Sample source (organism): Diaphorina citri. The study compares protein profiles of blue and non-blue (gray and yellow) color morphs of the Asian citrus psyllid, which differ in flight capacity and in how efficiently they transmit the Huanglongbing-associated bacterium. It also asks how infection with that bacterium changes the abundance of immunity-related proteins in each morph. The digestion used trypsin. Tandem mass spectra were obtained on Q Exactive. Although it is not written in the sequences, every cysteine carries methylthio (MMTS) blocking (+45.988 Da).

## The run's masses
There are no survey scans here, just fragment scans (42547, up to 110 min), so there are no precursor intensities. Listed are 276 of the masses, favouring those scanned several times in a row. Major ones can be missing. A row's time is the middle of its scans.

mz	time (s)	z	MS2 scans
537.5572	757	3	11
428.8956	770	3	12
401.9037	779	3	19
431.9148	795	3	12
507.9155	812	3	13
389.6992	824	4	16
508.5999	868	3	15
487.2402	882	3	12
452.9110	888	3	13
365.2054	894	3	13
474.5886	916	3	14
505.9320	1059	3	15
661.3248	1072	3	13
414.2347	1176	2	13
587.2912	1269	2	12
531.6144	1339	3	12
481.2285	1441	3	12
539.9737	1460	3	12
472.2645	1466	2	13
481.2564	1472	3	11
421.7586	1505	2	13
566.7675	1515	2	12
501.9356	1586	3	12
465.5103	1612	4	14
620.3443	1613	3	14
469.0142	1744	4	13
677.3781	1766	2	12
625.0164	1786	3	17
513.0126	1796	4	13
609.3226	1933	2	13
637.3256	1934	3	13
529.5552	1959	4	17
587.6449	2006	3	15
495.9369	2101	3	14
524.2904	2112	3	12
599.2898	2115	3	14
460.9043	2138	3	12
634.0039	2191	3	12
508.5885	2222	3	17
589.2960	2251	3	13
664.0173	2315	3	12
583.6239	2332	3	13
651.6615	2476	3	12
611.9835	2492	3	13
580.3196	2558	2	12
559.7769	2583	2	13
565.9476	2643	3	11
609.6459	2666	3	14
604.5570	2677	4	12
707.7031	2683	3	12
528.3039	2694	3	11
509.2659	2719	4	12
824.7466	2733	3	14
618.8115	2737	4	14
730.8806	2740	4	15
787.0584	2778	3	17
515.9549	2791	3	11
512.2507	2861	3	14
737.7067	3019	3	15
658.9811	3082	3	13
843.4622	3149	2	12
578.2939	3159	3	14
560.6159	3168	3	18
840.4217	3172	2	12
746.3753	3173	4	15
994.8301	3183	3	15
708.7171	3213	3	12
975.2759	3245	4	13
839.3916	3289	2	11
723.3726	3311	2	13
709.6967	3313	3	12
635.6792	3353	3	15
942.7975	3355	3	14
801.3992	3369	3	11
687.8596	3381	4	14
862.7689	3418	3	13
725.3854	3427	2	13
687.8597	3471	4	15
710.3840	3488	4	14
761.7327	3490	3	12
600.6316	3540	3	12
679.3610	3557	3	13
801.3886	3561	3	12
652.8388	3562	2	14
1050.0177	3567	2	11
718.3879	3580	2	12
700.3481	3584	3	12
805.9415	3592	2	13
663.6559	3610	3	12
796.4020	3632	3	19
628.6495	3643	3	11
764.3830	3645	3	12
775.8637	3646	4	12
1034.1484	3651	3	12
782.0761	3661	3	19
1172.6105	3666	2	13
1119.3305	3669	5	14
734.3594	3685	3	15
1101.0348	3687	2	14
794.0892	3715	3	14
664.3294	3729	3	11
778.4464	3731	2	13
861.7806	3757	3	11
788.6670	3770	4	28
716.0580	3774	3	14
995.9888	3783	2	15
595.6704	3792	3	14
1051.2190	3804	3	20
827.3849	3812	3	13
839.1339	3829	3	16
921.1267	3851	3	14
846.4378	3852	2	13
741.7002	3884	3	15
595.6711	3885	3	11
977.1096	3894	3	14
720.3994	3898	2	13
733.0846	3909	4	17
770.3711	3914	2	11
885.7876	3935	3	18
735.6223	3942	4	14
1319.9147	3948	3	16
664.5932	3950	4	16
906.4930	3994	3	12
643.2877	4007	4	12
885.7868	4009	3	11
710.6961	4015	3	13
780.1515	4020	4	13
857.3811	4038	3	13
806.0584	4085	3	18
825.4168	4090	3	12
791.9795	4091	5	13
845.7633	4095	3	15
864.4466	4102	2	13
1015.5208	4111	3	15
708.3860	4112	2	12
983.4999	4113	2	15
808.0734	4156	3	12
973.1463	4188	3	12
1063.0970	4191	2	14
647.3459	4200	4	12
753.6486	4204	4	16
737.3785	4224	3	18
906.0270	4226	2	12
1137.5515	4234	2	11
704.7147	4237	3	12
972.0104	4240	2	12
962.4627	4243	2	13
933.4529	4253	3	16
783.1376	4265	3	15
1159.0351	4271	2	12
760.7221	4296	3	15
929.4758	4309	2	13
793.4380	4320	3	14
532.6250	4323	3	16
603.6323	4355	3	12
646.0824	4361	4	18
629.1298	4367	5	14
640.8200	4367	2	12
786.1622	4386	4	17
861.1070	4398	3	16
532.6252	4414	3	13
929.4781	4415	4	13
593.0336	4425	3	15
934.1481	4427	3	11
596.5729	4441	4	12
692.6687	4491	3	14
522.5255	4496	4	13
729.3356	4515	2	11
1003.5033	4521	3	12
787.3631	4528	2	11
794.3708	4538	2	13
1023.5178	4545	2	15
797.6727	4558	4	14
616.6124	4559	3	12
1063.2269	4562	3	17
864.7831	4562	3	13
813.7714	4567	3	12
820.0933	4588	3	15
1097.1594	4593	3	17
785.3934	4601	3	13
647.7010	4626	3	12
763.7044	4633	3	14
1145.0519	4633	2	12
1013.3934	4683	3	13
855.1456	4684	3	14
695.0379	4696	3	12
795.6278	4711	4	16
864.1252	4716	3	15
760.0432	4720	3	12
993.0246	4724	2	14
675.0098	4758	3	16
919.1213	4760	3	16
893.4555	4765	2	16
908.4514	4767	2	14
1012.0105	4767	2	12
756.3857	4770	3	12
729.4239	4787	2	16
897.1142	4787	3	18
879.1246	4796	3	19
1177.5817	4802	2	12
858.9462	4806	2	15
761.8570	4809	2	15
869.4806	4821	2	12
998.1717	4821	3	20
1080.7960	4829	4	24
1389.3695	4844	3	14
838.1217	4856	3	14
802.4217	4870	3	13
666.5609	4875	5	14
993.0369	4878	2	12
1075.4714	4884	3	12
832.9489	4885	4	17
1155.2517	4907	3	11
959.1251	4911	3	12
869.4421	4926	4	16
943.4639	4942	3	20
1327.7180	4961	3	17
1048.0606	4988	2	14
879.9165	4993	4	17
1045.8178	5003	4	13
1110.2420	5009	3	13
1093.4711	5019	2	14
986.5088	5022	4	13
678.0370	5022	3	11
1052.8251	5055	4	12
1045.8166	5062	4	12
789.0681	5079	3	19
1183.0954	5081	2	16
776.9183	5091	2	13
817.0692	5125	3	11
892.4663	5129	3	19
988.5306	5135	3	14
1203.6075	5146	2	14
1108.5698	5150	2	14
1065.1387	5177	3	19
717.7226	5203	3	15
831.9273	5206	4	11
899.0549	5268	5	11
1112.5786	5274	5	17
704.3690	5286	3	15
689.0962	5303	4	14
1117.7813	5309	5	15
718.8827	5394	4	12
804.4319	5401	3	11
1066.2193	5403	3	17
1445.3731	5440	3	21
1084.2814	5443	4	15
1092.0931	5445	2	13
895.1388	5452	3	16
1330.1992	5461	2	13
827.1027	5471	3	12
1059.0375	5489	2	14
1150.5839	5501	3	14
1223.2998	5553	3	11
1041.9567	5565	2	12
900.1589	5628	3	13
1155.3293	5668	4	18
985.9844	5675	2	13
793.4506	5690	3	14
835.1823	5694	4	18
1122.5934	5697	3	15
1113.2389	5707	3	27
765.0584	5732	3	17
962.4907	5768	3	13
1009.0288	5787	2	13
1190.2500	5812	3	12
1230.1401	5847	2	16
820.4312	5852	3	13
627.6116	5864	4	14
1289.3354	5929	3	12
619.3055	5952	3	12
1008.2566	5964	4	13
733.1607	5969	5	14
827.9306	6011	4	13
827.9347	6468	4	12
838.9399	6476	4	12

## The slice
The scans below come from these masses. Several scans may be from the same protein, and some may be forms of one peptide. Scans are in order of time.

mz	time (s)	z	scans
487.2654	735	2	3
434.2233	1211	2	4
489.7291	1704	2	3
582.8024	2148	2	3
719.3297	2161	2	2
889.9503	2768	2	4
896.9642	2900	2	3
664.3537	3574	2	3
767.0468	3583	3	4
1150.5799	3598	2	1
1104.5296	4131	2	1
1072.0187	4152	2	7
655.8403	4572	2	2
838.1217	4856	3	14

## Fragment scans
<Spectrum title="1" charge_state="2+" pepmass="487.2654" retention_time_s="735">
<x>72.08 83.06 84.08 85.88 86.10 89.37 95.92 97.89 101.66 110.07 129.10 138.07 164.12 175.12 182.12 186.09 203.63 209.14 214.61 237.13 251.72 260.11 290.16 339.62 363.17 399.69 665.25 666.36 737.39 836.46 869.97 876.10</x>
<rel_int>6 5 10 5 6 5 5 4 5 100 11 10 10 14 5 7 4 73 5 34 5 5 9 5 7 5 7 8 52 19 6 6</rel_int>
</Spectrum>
Peak assignments:
175.12 → y1 +R
666.36 → y5
737.39 → y6 +A
836.46 → y7 +V
237.13 → b2 +HV
290.16 → b3-H2O
209.14 → a2
363.17 → internal AQY
72.08 → imm(V)
86.10 → imm(L/I)
110.07 → imm(H)
Call: HVAQYISR
P(correct): 99%
Close rivals: none
From: alanine transaminase (LOC103513332, A0A3Q0J6M8)

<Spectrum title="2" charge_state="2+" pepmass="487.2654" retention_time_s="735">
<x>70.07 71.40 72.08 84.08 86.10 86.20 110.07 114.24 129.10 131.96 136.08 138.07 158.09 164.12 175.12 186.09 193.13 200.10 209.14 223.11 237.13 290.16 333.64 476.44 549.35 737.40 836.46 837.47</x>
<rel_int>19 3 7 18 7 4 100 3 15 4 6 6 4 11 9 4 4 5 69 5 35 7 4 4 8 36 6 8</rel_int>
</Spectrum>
The same precursor as scan 1 and at about the same time. Recurring here: that scan's b2, y1, y6 and y7.
Peak assignments:
175.12 → y1 +R
737.40 → y6
836.46 → y7 +V
237.13 → b2 +HV
158.09 → y1-NH3
290.16 → b3-H2O
209.14 → a2
200.10 → internal AQ
72.08 → imm(V)
86.10 → imm(L/I)
110.07 → imm(H)
136.08 → imm(Y)
Call: HVAQYISR
P(correct): 90%
Close rivals: none
From: alanine transaminase (LOC103513332, A0A3Q0J6M8)

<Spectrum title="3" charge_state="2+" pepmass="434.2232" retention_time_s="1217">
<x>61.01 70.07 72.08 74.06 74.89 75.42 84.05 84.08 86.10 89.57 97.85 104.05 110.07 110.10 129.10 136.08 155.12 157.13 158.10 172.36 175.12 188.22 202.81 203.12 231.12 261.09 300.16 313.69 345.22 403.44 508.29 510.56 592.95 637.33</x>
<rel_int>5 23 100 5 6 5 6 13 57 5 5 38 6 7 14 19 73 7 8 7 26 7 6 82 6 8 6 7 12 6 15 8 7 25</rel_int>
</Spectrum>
Peak assignments:
175.12 → y1 +R
345.22 → y3 +AV
508.29 → y4 +Y
637.33 → y5 +E
231.12 → b2 +VM
203.12 → a2
261.09 → internal ME
72.08 → imm(V)
84.05 → imm(E-H2O)
104.05 → imm(M)
136.08 → imm(Y)
Call: VMEYAVR
P(correct): 95%
Close rivals: none
From: alanine transaminase (LOC103513332, A0A3Q0J6M8)

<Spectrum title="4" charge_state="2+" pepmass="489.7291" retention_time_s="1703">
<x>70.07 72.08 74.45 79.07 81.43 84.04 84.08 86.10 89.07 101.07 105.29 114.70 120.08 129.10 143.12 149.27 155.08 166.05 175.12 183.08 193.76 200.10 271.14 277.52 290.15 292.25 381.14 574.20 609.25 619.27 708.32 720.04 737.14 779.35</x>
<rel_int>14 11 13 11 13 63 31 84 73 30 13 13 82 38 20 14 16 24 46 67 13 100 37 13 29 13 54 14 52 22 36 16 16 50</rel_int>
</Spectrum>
Peak assignments:
175.12 → y1 +R
381.14 → y3 +GC
609.25 → y5 +LD
708.32 → y6 +V
779.35 → y7 +A
200.10 → b2 +AQ
271.14 → b3 +A
183.08 → b2-NH3
72.08 → imm(V)
84.04 → imm(Q-NH3)
86.10 → imm(L/I)
101.07 → imm(Q)
Call: AQAVLDGCR
P(correct): 99%
Close rivals: none
From: alanine transaminase (LOC103513332, A0A3Q0J6M8)

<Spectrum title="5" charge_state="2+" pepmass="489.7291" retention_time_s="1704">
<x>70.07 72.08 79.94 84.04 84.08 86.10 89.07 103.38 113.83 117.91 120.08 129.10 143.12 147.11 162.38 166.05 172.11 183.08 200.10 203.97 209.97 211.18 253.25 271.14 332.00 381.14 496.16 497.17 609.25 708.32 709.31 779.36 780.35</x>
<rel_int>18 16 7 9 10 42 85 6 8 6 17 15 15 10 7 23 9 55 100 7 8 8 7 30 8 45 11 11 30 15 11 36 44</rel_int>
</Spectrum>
The same precursor as scan 4 and at about the same time. The peaks in common include scan 4's b2, b3, y3, y5, y6 and y7.
Peak assignments:
381.14 → y3 +GCR
496.16 → y4 +D
609.25 → y5 +L
708.32 → y6 +V
779.36 → y7 +A
200.10 → b2 +AQ
271.14 → b3 +A
183.08 → b2-NH3
172.11 → a2
72.08 → imm(V)
84.04 → imm(Q-NH3)
86.10 → imm(L/I)
Call: AQAVLDGCR
P(correct): 99%
Close rivals: none
From: alanine transaminase (LOC103513332, A0A3Q0J6M8)

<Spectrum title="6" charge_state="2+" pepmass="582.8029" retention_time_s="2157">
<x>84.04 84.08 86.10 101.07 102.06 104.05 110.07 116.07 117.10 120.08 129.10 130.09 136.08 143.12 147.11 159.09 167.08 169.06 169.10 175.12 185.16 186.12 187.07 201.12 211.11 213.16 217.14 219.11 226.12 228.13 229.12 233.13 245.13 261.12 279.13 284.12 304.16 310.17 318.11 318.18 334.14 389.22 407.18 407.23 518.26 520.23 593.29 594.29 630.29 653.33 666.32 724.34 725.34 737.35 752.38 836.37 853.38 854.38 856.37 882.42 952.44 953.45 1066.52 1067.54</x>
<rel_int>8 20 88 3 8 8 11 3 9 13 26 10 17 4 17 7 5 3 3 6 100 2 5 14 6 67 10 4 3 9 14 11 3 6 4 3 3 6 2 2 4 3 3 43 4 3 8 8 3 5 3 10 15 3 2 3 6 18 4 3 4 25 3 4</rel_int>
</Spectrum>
Peak assignments:
147.11 → y1 +K
310.17 → y2 +Y
407.23 → y3 +P
593.29 → y5 +GE
724.34 → y6 +M
853.38 → y7 +E
952.44 → y8 +V
213.16 → b2 +VL
129.10 → y1-H2O
130.09 → y1-NH3
389.22 → y3-H2O
518.26 → y4-H2O
185.16 → a2
169.06 → internal GE-H2O
187.07 → internal GE
201.12 → internal VE-CO
211.11 → internal VE-H2O
229.12 → internal VE
233.13 → internal PY-CO
261.12 → internal PY
284.12 → internal GEP
318.11 → internal EMG
84.04 → imm(E-H2O)
84.08 → imm(K-NH3)
86.10 → imm(L/I)
102.06 → imm(E)
104.05 → imm(M)
136.08 → imm(Y)
Call: VLVEMGEPYK
P(correct): 99%
Close rivals: none
From: alanine transaminase (LOC103513332, A0A3Q0J6M8)

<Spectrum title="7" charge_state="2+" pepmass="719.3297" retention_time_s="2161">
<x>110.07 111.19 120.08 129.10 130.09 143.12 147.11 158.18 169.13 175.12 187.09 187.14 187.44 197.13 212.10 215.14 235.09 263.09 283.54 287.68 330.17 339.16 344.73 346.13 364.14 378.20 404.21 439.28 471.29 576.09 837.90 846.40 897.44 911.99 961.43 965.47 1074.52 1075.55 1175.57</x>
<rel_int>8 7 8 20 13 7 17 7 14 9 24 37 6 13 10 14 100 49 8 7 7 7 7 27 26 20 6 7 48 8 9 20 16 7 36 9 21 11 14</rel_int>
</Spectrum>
Peak assignments:
147.11 → y1 +K
471.29 → y4 +PNI
846.40 → y7 +NM(ox)N
961.43 → y8 +D
1074.52 → y9 +L
1175.57 → y10 +T
263.09 → b2 +CL
364.14 → b3 +T
129.10 → y1-H2O
130.09 → y1-NH3
897.44 → y8-CH4SO
346.13 → b3-H2O
235.09 → a2
187.14 → internal LT-CO
197.13 → internal LT-H2O
212.10 → internal NP
215.14 → internal LT
330.17 → internal TLD
Call: CLTLDNM(ox)NPNIK
P(correct): 99%
Close rivals: none
From: alanine transaminase (LOC103513332, A0A3Q0J6M8)

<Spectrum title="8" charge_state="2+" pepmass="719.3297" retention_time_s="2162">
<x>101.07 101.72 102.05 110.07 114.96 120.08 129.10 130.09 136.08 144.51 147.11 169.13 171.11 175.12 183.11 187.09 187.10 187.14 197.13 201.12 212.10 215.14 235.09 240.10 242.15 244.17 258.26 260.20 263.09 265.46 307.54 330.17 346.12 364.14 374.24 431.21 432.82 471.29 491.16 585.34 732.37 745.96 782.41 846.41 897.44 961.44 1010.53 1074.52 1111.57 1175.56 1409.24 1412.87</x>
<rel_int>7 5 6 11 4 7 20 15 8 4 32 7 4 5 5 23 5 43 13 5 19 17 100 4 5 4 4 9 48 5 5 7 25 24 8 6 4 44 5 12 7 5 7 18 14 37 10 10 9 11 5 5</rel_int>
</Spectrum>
Same precursor as scan 7 and at about the same time. Recurring here: scan 7's b2, b3, y1, y4, y7, y8, y9 and y10.
Peak assignments:
147.11 → y1 +K
260.20 → y2 +I
374.24 → y3 +N
471.29 → y4 +P
585.34 → y5 +N
732.37 → y6 +M(ox)
846.41 → y7 +N
961.44 → y8 +D
1074.52 → y9 +L
1175.56 → y10 +T
263.09 → b2 +CL
364.14 → b3 +T
129.10 → y1-H2O
130.09 → y1-NH3
782.41 → y7-CH4SO
897.44 → y8-CH4SO
1010.53 → y9-CH4SO
1111.57 → y10-CH4SO
346.12 → b3-H2O
235.09 → a2
187.14 → internal LT-CO
197.13 → internal LT-H2O
212.10 → internal NP
215.14 → internal LT
330.17 → internal TLD
491.16 → internal DNM(ox)N
Call: CLTLDNM(ox)NPNIK
P(correct): 99%
Close rivals: none
From: alanine transaminase (LOC103513332, A0A3Q0J6M8)

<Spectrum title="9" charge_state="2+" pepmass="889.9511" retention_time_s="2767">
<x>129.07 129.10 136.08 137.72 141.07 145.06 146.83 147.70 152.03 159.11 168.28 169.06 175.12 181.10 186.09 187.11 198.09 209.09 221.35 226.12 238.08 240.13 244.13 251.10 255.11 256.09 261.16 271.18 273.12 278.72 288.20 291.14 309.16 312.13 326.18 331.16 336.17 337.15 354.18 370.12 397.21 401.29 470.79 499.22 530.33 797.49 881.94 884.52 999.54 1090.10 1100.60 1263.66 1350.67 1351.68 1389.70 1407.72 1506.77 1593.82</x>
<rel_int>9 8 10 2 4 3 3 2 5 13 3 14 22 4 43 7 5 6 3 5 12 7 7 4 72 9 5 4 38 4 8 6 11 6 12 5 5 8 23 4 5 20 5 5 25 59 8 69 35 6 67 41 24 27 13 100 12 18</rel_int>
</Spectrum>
Peak assignments:
175.12 → y1 +R
288.20 → y2 +I
401.29 → y3 +I
530.33 → y4 +E
797.49 → y7 +PGI
884.52 → y8 +S
999.54 → y9 +D
1100.60 → y10 +T
1263.66 → y11 +Y
1350.67 → y12 +S
1407.72 → y13 +G
1506.77 → y14 +V
1593.82 → y15 +S
186.09 → b2 +GQ
273.12 → b3 +S
271.18 → y2-NH3
1389.70 → y13-H2O
169.06 → b2-NH3
255.11 → b3-H2O
256.09 → b3-NH3
354.18 → b4-H2O
499.22 → b6-NH3
145.06 → internal GS
159.11 → internal SV-CO
187.11 → internal SV
226.12 → internal SVG-H2O
244.13 → internal SVG
251.10 → internal SY
331.16 → internal SVGS
397.21 → internal PGIE
136.08 → imm(Y)
1351.68 → y12 isotope
Call: GQSVGSYTDSPGIEIIR
P(correct): 99%
Close rivals: none
From: alanine transaminase (LOC103513332, A0A3Q0J6M8)

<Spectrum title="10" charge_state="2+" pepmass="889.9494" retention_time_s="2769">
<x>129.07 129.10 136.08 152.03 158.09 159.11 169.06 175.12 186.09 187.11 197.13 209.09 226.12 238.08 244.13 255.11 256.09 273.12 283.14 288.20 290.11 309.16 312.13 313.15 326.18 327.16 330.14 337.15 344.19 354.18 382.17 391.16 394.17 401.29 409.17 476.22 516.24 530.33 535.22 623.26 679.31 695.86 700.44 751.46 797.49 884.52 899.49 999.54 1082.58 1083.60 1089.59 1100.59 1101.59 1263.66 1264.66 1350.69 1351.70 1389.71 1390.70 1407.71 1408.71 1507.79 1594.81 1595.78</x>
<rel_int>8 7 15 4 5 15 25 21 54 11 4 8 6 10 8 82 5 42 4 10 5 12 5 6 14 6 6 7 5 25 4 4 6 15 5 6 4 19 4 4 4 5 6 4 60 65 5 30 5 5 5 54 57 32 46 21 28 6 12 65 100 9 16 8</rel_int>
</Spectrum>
The same precursor as scan 9 and at about the same time. The peaks in common include that scan's y4, y7, y8, y9, y10, y11, y12 and y13.
Peak assignments:
175.12 → y1 +R
288.20 → y2 +I
401.29 → y3 +I
530.33 → y4 +E
700.44 → y6 +GI
797.49 → y7 +P
884.52 → y8 +S
999.54 → y9 +D
1100.59 → y10 +T
1263.66 → y11 +Y
1350.69 → y12 +S
1407.71 → y13 +G
186.09 → b2 +GQ
273.12 → b3 +S
516.24 → b6 +VGS
679.31 → b7 +Y
1082.58 → y10-H2O
1389.71 → y13-H2O
169.06 → b2-NH3
255.11 → b3-H2O
256.09 → b3-NH3
354.18 → b4-H2O
158.09 → a2
159.11 → internal SV-CO
187.11 → internal SV
226.12 → internal SVG-H2O
244.13 → internal SVG
409.17 → internal GSYT
136.08 → imm(Y)
1101.59 → y10 isotope
1264.66 → y11 isotope
1351.70 → y12 isotope
1408.71 → y13 isotope
Call: GQSVGSYTDSPGIEIIR
P(correct): 99%
Close rivals: none
From: alanine transaminase (LOC103513332, A0A3Q0J6M8)

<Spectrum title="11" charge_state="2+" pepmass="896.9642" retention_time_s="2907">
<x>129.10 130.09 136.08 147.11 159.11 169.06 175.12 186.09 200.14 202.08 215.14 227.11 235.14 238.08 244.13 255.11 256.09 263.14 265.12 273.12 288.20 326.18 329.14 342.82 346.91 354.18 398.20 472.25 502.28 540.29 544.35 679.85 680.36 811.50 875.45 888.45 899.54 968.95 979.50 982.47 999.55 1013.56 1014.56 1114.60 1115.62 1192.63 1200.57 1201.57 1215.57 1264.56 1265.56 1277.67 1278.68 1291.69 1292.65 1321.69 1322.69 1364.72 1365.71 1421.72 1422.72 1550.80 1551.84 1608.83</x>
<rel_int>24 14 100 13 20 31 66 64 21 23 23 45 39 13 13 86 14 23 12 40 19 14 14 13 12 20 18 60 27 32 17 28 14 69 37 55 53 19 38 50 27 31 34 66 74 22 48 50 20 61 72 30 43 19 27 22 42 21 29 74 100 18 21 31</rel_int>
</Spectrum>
Relative to scan 9, this peptide measures about 14.03 Da heavier. The peaks in common include scan 9's b2, b3, y1 and y2. Moved by the same mass: scan 9's y4 to 544.35, y7 to 811.50, y9 to 1013.56, y11 to 1277.67, y12 to 1364.72.
Peak assignments:
175.12 → y1 +R
288.20 → y2 +I
544.35 → y4 +E(me)I
811.50 → y7 +PGI
1013.56 → y9 +DS
1114.60 → y10 +T
1277.67 → y11 +Y
1364.72 → y12 +S
1421.72 → y13 +G
186.09 → b2 +GQ
273.12 → b3 +S
169.06 → b2-NH3
255.11 → b3-H2O
256.09 → b3-NH3
354.18 → b4-H2O
888.45 → precursor-NH3(2+)
244.13 → internal SVG
136.08 → imm(Y)
1014.56 → y9 isotope
1278.68 → y11 isotope
1365.71 → y12 isotope
1422.72 → y13 isotope
Call: GQSVGSYTDSPGIE(me)IIR
P(correct): 85%
Close rivals: none
From: alanine transaminase (LOC103513332, A0A3Q0J6M8)

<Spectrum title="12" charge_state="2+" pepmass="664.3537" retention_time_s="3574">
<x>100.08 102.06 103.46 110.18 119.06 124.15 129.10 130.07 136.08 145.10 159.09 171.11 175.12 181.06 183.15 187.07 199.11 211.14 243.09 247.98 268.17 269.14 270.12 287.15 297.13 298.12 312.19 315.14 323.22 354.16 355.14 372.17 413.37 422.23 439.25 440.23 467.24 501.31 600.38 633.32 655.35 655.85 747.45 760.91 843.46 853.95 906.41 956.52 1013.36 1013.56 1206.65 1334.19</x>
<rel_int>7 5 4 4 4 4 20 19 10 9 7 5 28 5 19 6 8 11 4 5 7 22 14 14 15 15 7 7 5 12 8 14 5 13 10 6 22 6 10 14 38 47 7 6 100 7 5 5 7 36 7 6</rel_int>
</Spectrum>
Peak assignments:
175.12 → y1 +R
633.32 → y5
843.46 → y7 +PI
422.23 → y7(2+)
1013.56 → y9 +GL
315.14 → b2 +QW
372.17 → b3 +G
297.13 → b2-H2O
298.12 → b2-NH3
354.16 → b3-H2O
355.14 → b3-NH3
467.24 → b4-H2O
287.15 → a2
655.35 → precursor-H2O(2+)
171.11 → internal GL
183.15 → internal LP-CO
211.14 → internal LP
268.17 → internal GLP
102.06 → imm(E)
159.09 → imm(W)
655.85 → precursor-H2O(2+) isotope
Call: QWGLPISELER
P(correct): 99%
Close rivals: none
From: alanine transaminase (LOC103513332, A0A3Q0J6M8)

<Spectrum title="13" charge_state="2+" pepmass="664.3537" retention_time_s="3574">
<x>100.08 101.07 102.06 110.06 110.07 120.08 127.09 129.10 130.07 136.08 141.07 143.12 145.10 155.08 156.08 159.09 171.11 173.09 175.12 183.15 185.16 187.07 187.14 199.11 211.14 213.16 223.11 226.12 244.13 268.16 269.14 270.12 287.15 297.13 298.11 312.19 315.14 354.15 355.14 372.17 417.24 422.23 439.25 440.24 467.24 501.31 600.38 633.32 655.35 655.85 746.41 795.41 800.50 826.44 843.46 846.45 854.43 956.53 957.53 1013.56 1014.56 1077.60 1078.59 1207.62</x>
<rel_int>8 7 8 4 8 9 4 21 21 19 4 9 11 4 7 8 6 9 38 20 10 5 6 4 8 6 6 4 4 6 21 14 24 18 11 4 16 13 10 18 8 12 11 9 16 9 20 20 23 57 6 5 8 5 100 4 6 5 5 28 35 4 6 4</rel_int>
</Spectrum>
The same precursor as scan 12 and at about the same time. The peaks in common include that scan's b2, b3, y1, y5, y7, y7(2+) and y9.
Peak assignments:
175.12 → y1 +R
417.24 → y3 +LE
633.32 → y5 +SE
746.41 → y6 +I
843.46 → y7 +P
422.23 → y7(2+)
1013.56 → y9 +GL
315.14 → b2 +QW
372.17 → b3 +G
297.13 → b2-H2O
298.11 → b2-NH3
354.15 → b3-H2O
355.14 → b3-NH3
467.24 → b4-H2O
101.07 → a1
287.15 → a2
655.35 → precursor-H2O(2+)
143.12 → internal GL-CO
171.11 → internal GL
183.15 → internal LP-CO
211.14 → internal LP
268.16 → internal GLP
102.06 → imm(E)
159.09 → imm(W)
1014.56 → y9 isotope
Call: QWGLPISELER
P(correct): 99%
Close rivals: none
From: alanine transaminase (LOC103513332, A0A3Q0J6M8)

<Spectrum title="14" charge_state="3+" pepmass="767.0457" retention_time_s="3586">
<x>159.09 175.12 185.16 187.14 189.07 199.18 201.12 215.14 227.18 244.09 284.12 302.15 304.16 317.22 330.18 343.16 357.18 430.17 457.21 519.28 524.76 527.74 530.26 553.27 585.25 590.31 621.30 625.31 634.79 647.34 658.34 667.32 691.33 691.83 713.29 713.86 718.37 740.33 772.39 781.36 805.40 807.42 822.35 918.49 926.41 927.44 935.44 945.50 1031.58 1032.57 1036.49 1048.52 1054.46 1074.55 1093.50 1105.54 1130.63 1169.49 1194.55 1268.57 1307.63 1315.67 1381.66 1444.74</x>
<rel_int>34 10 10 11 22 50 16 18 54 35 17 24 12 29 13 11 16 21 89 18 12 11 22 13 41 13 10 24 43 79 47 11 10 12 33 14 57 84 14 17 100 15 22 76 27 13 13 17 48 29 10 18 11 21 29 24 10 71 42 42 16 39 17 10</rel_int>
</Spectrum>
Peak assignments:
317.22 → y3 +GIK
519.28 → y5 +SD
590.31 → y6 +A
647.34 → y7 +G
718.37 → y8 +A
805.40 → y9 +S
918.49 → y10 +L
1031.58 → y11 +I
1130.63 → y12 +V
457.21 → b4
625.31 → b6 +PA
740.33 → b7 +D
926.41 → b8 +W
1054.46 → b9 +Q
527.74 → b9(2+)
1169.49 → b10 +D
585.25 → b10(2+)
1268.57 → b11 +V
634.79 → b11(2+)
1381.66 → b12 +I
691.33 → b12(2+)
199.18 → internal IL-CO
201.12 → internal LS
227.18 → internal IL
244.09 → internal QD
284.12 → internal PAD
343.16 → internal QDV
430.17 → internal DWQ
713.29 → internal PADWQD
159.09 → imm(W)
691.83 → b12(2+) isotope
Call: RDGQPADWQDVILSAGASDGIK
P(correct): 99%
Close rivals: none
From: alanine transaminase (LOC103513332, A0A3Q0J6M8)
Probably mixed in: MGIVDQLVEPLGPGLNHPEER/3 at m/z 767.40, with y1 175.12, b2 189.07, b3 302.15, y2 304.16, y4 530.26, y5 667.32, y6 781.36, y9 1048.52, y10 1105.54

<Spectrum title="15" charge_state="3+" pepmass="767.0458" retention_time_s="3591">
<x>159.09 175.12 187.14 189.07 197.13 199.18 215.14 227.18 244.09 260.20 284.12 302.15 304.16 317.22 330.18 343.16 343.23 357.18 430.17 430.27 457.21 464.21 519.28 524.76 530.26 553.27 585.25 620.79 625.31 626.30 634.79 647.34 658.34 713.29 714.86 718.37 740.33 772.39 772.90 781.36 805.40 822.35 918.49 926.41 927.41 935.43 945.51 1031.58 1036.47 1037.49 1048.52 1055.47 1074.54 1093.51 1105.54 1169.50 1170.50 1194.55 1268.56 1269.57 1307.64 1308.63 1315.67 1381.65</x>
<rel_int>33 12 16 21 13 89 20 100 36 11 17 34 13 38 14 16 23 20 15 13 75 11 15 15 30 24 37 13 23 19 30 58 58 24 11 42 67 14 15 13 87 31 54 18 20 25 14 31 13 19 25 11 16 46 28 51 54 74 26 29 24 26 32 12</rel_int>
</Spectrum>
The same precursor as scan 14 and at about the same time. Shared peaks include scan 14's b12, y3, y5, y7, y8, y9, y10 and y11.
Peak assignments:
260.20 → y2 +IK
317.22 → y3 +G
519.28 → y5 +SD
647.34 → y7 +GA
718.37 → y8 +A
805.40 → y9 +S
918.49 → y10 +L
1031.58 → y11 +I
457.21 → b4
625.31 → b6 +PA
740.33 → b7 +D
926.41 → b8 +W
1169.50 → b10 +QD
585.25 → b10(2+)
1268.56 → b11 +V
634.79 → b11(2+)
1381.65 → b12 +I
284.12 → internal PAD
343.16 → internal QDV
430.17 → internal DWQ
713.29 → internal PADWQD
159.09 → imm(W)
927.41 → b8 isotope
1170.50 → b10 isotope
1269.57 → b11 isotope
Call: RDGQPADWQDVILSAGASDGIK
P(correct): 99%
Close rivals: none
From: alanine transaminase (LOC103513332, A0A3Q0J6M8)
Probably mixed in: MGIVDQLVEPLGPGLNHPEER/3 at m/z 767.40, with y1 175.12, b2 189.07, b3 302.15, y2 304.16, y4 530.26, y6 781.36, y9 1048.52, y10 1105.54, y12 1315.67

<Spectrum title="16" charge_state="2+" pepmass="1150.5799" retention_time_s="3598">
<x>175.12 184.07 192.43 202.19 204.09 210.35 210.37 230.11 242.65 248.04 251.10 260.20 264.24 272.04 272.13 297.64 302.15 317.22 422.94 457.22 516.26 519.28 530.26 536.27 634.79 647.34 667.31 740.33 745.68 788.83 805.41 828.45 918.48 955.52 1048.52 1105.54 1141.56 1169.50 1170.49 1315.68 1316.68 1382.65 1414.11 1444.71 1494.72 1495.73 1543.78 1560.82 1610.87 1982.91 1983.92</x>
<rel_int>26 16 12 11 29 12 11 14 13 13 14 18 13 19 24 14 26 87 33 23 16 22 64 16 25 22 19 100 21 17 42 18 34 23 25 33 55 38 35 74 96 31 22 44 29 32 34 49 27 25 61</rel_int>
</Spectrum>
Peak assignments:
260.20 → y2 +IK
317.22 → y3 +G
519.28 → y5 +SD
647.34 → y7 +GA
805.41 → y9 +SA
918.48 → y10 +L
272.13 → b2 +RD
457.22 → b4 +GQ
740.33 → b7 +PAD
1169.50 → b10 +WQD
634.79 → b11(2+) +V
1494.72 → b13 +IL
1982.91 → b19
1141.56 → precursor-NH3(2+)
1495.73 → b13 isotope
1983.92 → b19 isotope
Call: RDGQPADWQDVILSAGASDGIK at M+1
P(correct): 90%
Close rivals: none
From: alanine transaminase (LOC103513332, A0A3Q0J6M8)

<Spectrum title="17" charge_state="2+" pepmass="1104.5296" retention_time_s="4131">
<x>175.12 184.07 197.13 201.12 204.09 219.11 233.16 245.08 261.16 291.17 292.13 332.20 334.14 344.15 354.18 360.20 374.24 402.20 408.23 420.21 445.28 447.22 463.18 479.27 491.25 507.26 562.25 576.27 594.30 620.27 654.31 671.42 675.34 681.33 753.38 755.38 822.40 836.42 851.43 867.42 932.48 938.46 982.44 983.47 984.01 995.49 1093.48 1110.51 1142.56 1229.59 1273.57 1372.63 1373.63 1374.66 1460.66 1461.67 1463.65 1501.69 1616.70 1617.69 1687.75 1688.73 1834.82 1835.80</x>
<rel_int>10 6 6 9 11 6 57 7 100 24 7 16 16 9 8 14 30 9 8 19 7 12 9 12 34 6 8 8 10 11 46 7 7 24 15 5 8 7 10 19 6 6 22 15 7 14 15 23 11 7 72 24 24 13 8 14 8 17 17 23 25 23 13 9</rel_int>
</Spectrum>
Peak assignments:
291.17 → y3 +GSK
420.21 → y4 +E
491.25 → y5 +A
654.31 → y6 +Y
753.38 → y7 +V
867.42 → y8 +N
982.44 → y9 +D
1110.51 → y10 +Q
1273.57 → y11 +Y
1372.63 → y12 +V
1501.69 → y13 +E
1616.70 → y14 +D
1687.75 → y15 +A
1834.82 → y16 +F
261.16 → b2 +LF
374.24 → b3 +L
836.42 → b7
402.20 → y4-H2O
1093.48 → y10-NH3
233.16 → a2
219.11 → internal FA
245.08 → internal DE
292.13 → internal YQ
332.20 → internal LFA
334.14 → internal FAD
344.15 → internal DEV
408.23 → internal FLF
447.22 → internal LFAD
463.18 → internal FADE
479.27 → internal FLFA
1373.63 → y12 isotope
Call: LFLFADEVYQDNVYAEGSK
P(correct): 99%
Close rivals: none
From: alanine transaminase (LOC103513332, A0A3Q0J6M8)

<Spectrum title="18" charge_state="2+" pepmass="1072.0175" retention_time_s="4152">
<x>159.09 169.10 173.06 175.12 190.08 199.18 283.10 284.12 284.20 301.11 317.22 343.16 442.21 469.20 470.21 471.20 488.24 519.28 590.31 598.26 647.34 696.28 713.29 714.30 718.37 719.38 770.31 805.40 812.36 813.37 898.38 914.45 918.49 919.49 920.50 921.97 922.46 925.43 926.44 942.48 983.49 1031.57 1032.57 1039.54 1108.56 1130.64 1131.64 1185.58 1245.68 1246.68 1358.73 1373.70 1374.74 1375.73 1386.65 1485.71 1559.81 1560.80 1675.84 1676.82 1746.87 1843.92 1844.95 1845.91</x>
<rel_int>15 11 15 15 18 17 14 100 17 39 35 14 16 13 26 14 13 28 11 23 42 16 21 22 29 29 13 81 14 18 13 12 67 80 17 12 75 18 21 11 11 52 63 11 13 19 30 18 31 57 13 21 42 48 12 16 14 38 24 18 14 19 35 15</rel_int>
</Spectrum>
Relative to scan 14, the neutral mass is about 156.09 Da lighter. Shared peaks include that scan's y5, y6, y7, y8, y9, y10, y11 and y12. Moved by the same mass: that scan's b4 to 301.11 (b3 here), b6 to 469.20 (b5 here), b8 to 770.31 (b7 here), b9 to 898.38 (b8 here).
Peak assignments:
317.22 → y3 +GIK
519.28 → y5 +SD
590.31 → y6 +A
647.34 → y7 +G
718.37 → y8 +A
805.40 → y9 +S
918.49 → y10 +L
1031.57 → y11 +I
1130.64 → y12 +V
1245.68 → y13 +D
1559.81 → y15 +WQ
921.97 → y18(2+) +PAD
173.06 → b2 +DG
301.11 → b3 +Q
469.20 → b5 +PA
770.31 → b7 +DW
898.38 → b8 +Q
283.10 → b3-H2O
284.12 → internal PAD
343.16 → internal QDV
470.21 → internal PADW
598.26 → internal PADWQ
713.29 → internal PADWQD
159.09 → imm(W)
1032.57 → y11 isotope
Call: DGQPADWQDVILSAGASDGIK
P(correct): 99%
Close rivals: none
From: alanine transaminase (LOC103513332, A0A3Q0J6M8)

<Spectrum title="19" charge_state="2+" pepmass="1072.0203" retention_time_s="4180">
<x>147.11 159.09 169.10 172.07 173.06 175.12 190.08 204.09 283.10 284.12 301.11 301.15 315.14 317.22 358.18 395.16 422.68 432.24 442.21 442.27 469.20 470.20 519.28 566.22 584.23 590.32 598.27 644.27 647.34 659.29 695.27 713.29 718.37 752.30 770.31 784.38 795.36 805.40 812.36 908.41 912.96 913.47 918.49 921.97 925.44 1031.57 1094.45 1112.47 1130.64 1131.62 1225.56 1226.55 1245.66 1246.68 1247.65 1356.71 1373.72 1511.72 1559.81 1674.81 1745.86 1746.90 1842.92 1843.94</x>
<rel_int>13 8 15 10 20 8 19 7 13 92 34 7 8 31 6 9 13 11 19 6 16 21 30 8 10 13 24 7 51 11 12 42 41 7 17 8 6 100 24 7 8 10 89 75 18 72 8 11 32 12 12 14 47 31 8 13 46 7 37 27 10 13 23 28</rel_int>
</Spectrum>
The same precursor as scan 18 and at about the same time. Shared peaks include that scan's y8, y9, y10, y11, y12, y13, y15 and y18(2+).
Peak assignments:
147.11 → y1 +K
317.22 → y3 +GI
432.24 → y4 +D
519.28 → y5 +S
590.32 → y6 +A
647.34 → y7 +G
718.37 → y8 +A
805.40 → y9 +S
918.49 → y10 +L
1031.57 → y11 +I
1130.64 → y12 +V
1245.66 → y13 +D
1373.72 → y14 +Q
1559.81 → y15 +W
1674.81 → y16 +D
1745.86 → y17 +A
1842.92 → y18 +P
921.97 → y18(2+)
173.06 → b2 +DG
301.11 → b3 +Q
469.20 → b5 +PA
584.23 → b6 +D
770.31 → b7 +W
1112.47 → b10 +QDV
1225.56 → b11 +I
1356.71 → y14-NH3
912.96 → y18-H2O(2+)
283.10 → b3-H2O
566.22 → b6-H2O
752.30 → b7-H2O
1094.45 → b10-H2O
169.10 → internal PA
284.12 → internal PAD
315.14 → internal WQ
470.20 → internal PADW
713.29 → internal PADWQD
159.09 → imm(W)
913.47 → y18-H2O(2+) isotope
Call: DGQPADWQDVILSAGASDGIK
P(correct): 99%
Close rivals: none
From: alanine transaminase (LOC103513332, A0A3Q0J6M8)

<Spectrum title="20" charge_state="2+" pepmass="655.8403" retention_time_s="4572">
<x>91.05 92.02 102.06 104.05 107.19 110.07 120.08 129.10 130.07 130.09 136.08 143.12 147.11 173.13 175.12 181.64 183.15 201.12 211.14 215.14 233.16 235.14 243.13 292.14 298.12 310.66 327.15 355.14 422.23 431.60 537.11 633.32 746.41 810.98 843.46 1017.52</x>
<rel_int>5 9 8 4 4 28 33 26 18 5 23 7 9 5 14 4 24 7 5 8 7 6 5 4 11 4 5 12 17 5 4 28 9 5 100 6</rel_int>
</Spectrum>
Relative to scan 12, this peptide measures about 17.03 Da lighter. Shared peaks include that scan's y1, y5, y7 and y7(2+). Moved by the same mass: that scan's b2 to 298.12, b3 to 355.14.
Peak assignments:
175.12 → y1 +R
633.32 → y5
746.41 → y6 +I
843.46 → y7 +P
422.23 → y7(2+)
298.12 → b2 +(pyro)-QW
355.14 → b3 +G
327.15 → a3
173.13 → internal IS-CO
183.15 → internal LP-CO
201.12 → internal IS
211.14 → internal LP
215.14 → internal EL-CO
243.13 → internal EL
102.06 → imm(E)
Call: (pyro)-QWGLPISELER
P(correct): 99%
Close rivals: none
From: alanine transaminase (LOC103513332, A0A3Q0J6M8)

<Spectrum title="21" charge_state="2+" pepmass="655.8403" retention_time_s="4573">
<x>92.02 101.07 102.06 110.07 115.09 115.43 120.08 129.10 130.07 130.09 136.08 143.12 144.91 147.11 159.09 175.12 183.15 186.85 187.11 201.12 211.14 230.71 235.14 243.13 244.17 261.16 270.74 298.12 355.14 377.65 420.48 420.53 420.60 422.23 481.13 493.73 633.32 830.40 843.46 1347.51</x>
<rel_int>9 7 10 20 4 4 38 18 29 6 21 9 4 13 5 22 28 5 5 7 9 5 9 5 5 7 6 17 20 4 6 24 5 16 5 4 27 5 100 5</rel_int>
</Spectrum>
The same precursor as scan 20 and at about the same time. Recurring here: that scan's b2, b3, y1, y5, y7 and y7(2+).
Peak assignments:
175.12 → y1 +R
633.32 → y5
843.46 → y7 +PI
422.23 → y7(2+)
298.12 → b2 +(pyro)-QW
355.14 → b3 +G
101.07 → imm(Q)
102.06 → imm(E)
159.09 → imm(W)
Call: (pyro)-QWGLPISELER
P(correct): 99%
Close rivals: none
From: alanine transaminase (LOC103513332, A0A3Q0J6M8)

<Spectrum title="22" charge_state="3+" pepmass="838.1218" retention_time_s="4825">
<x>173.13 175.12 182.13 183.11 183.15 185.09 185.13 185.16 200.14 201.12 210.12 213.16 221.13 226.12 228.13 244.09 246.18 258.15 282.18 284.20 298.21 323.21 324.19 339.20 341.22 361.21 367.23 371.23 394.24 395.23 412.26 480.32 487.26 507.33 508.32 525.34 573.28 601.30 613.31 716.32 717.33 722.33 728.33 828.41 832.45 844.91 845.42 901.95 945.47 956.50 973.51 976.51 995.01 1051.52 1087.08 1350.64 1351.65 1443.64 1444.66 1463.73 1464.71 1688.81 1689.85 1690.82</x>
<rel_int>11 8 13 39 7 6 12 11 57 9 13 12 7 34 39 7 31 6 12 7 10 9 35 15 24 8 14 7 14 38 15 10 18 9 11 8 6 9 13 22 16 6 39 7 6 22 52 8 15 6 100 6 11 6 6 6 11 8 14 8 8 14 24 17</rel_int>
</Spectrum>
Peak assignments:
246.18 → y2 +VK
361.21 → y3 +D
573.28 → y5 +PD
973.51 → y8 +PRF
487.26 → y8(2+)
1350.64 → y11 +FDD
1463.73 → y12 +L
1688.81 → y14 +PQ
844.91 → y14(2+)
228.13 → b2 +QV
341.22 → b3 +L
412.26 → b4 +A
525.34 → b5 +L
956.50 → y8-NH3
210.12 → b2-H2O
323.21 → b3-H2O
324.19 → b3-NH3
394.24 → b4-H2O
395.23 → b4-NH3
507.33 → b5-H2O
508.32 → b5-NH3
200.14 → a2
832.45 → precursor-NH3(3+)
173.13 → internal SL-CO
183.11 → internal SL-H2O
185.13 → internal LA
185.16 → internal VL-CO
201.12 → internal SL
213.16 → internal VL
226.12 → internal PQ
284.20 → internal VLA
298.21 → internal LAL
339.20 → internal LPQ
371.23 → internal ALVS
601.30 → internal PQLFD
613.31 → internal PRFPD
728.33 → internal PRFPDD
Call: QVLALVSLPQLFDDPRFPDDVK
P(correct): 99%
Close rivals: none
From: alanine transaminase (LOC103513332, A0A3Q0J6M8)

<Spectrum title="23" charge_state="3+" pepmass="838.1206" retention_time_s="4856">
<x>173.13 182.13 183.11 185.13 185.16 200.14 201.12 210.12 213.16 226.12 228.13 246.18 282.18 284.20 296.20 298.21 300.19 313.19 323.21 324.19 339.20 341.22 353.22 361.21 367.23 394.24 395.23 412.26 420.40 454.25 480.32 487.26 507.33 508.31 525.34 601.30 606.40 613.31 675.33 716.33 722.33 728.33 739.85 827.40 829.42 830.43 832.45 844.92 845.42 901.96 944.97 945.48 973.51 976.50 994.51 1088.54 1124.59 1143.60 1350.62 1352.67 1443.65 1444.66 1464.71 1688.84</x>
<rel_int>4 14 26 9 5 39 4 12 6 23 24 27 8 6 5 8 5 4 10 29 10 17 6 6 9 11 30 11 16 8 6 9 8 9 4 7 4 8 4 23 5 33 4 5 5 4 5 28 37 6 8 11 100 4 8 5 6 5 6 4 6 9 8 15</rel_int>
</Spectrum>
The same precursor as scan 22. Recurring here: scan 22's b5, y2, y3, y8, y8(2+), y11, y14 and y14(2+).
Peak assignments:
246.18 → y2 +VK
361.21 → y3 +D
973.51 → y8
487.26 → y8(2+)
1088.54 → y9 +D
1350.62 → y11 +FD
1688.84 → y14 +PQL
844.92 → y14(2+)
944.97 → y16(2+) +SL
994.51 → y17(2+) +V
228.13 → b2 +QV
341.22 → b3 +L
412.26 → b4 +A
525.34 → b5 +L
210.12 → b2-H2O
323.21 → b3-H2O
324.19 → b3-NH3
394.24 → b4-H2O
395.23 → b4-NH3
507.33 → b5-H2O
508.31 → b5-NH3
606.40 → b6-H2O
200.14 → a2
832.45 → precursor-NH3(3+)
173.13 → internal SL-CO
183.11 → internal SL-H2O
185.13 → internal LA
185.16 → internal VL-CO
201.12 → internal SL
213.16 → internal VL
226.12 → internal PQ
282.18 → internal LVS-H2O
284.20 → internal VLA
298.21 → internal LAL
300.19 → internal LVS
339.20 → internal LPQ
601.30 → internal PQLFD
613.31 → internal PRFPD
716.33 → internal PQLFDD
728.33 → internal PRFPDD
845.42 → y14(2+) isotope
945.48 → y16(2+) isotope
Call: QVLALVSLPQLFDDPRFPDDVK
P(correct): 99%
Close rivals: none
From: alanine transaminase (LOC103513332, A0A3Q0J6M8)

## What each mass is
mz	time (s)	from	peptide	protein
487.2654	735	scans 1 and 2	HVAQYISR	alanine transaminase (A0A3Q0J6M8)
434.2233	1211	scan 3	VMEYAVR	alanine transaminase (A0A3Q0J6M8)
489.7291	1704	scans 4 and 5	AQAVLDGCR	alanine transaminase (A0A3Q0J6M8)
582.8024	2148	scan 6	VLVEMGEPYK	alanine transaminase (A0A3Q0J6M8)
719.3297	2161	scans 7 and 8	CLTLDNM(ox)NPNIK	alanine transaminase (A0A3Q0J6M8)
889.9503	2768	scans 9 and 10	GQSVGSYTDSPGIEIIR	alanine transaminase (A0A3Q0J6M8)
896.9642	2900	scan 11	GQSVGSYTDSPGIE(me)IIR	alanine transaminase (A0A3Q0J6M8)
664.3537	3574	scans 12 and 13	QWGLPISELER	alanine transaminase (A0A3Q0J6M8)
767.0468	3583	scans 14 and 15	RDGQPADWQDVILSAGASDGIK	alanine transaminase (A0A3Q0J6M8)
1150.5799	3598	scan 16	RDGQPADWQDVILSAGASDGIK at M+1	alanine transaminase (A0A3Q0J6M8)
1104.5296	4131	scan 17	LFLFADEVYQDNVYAEGSK	alanine transaminase (A0A3Q0J6M8)
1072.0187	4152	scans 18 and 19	DGQPADWQDVILSAGASDGIK	alanine transaminase (A0A3Q0J6M8)
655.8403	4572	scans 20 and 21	(pyro)-QWGLPISELER	alanine transaminase (A0A3Q0J6M8)
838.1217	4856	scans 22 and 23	QVLALVSLPQLFDDPRFPDDVK	alanine transaminase (A0A3Q0J6M8)

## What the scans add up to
- Scans 1, 2, 3, 4, 5, 6, 7, 8, 9, 10, 11, 12, 13, 14, 15, 16, 17, 18, 19, 20, 21, 22 and 23: 11 peptides of alanine transaminase (LOC103513332, A0A3Q0J6M8). These scans cover residues 15-33, 99-120, 123-148, 150-179, 227-237, 281-299 and 306-315 of its 509 residues.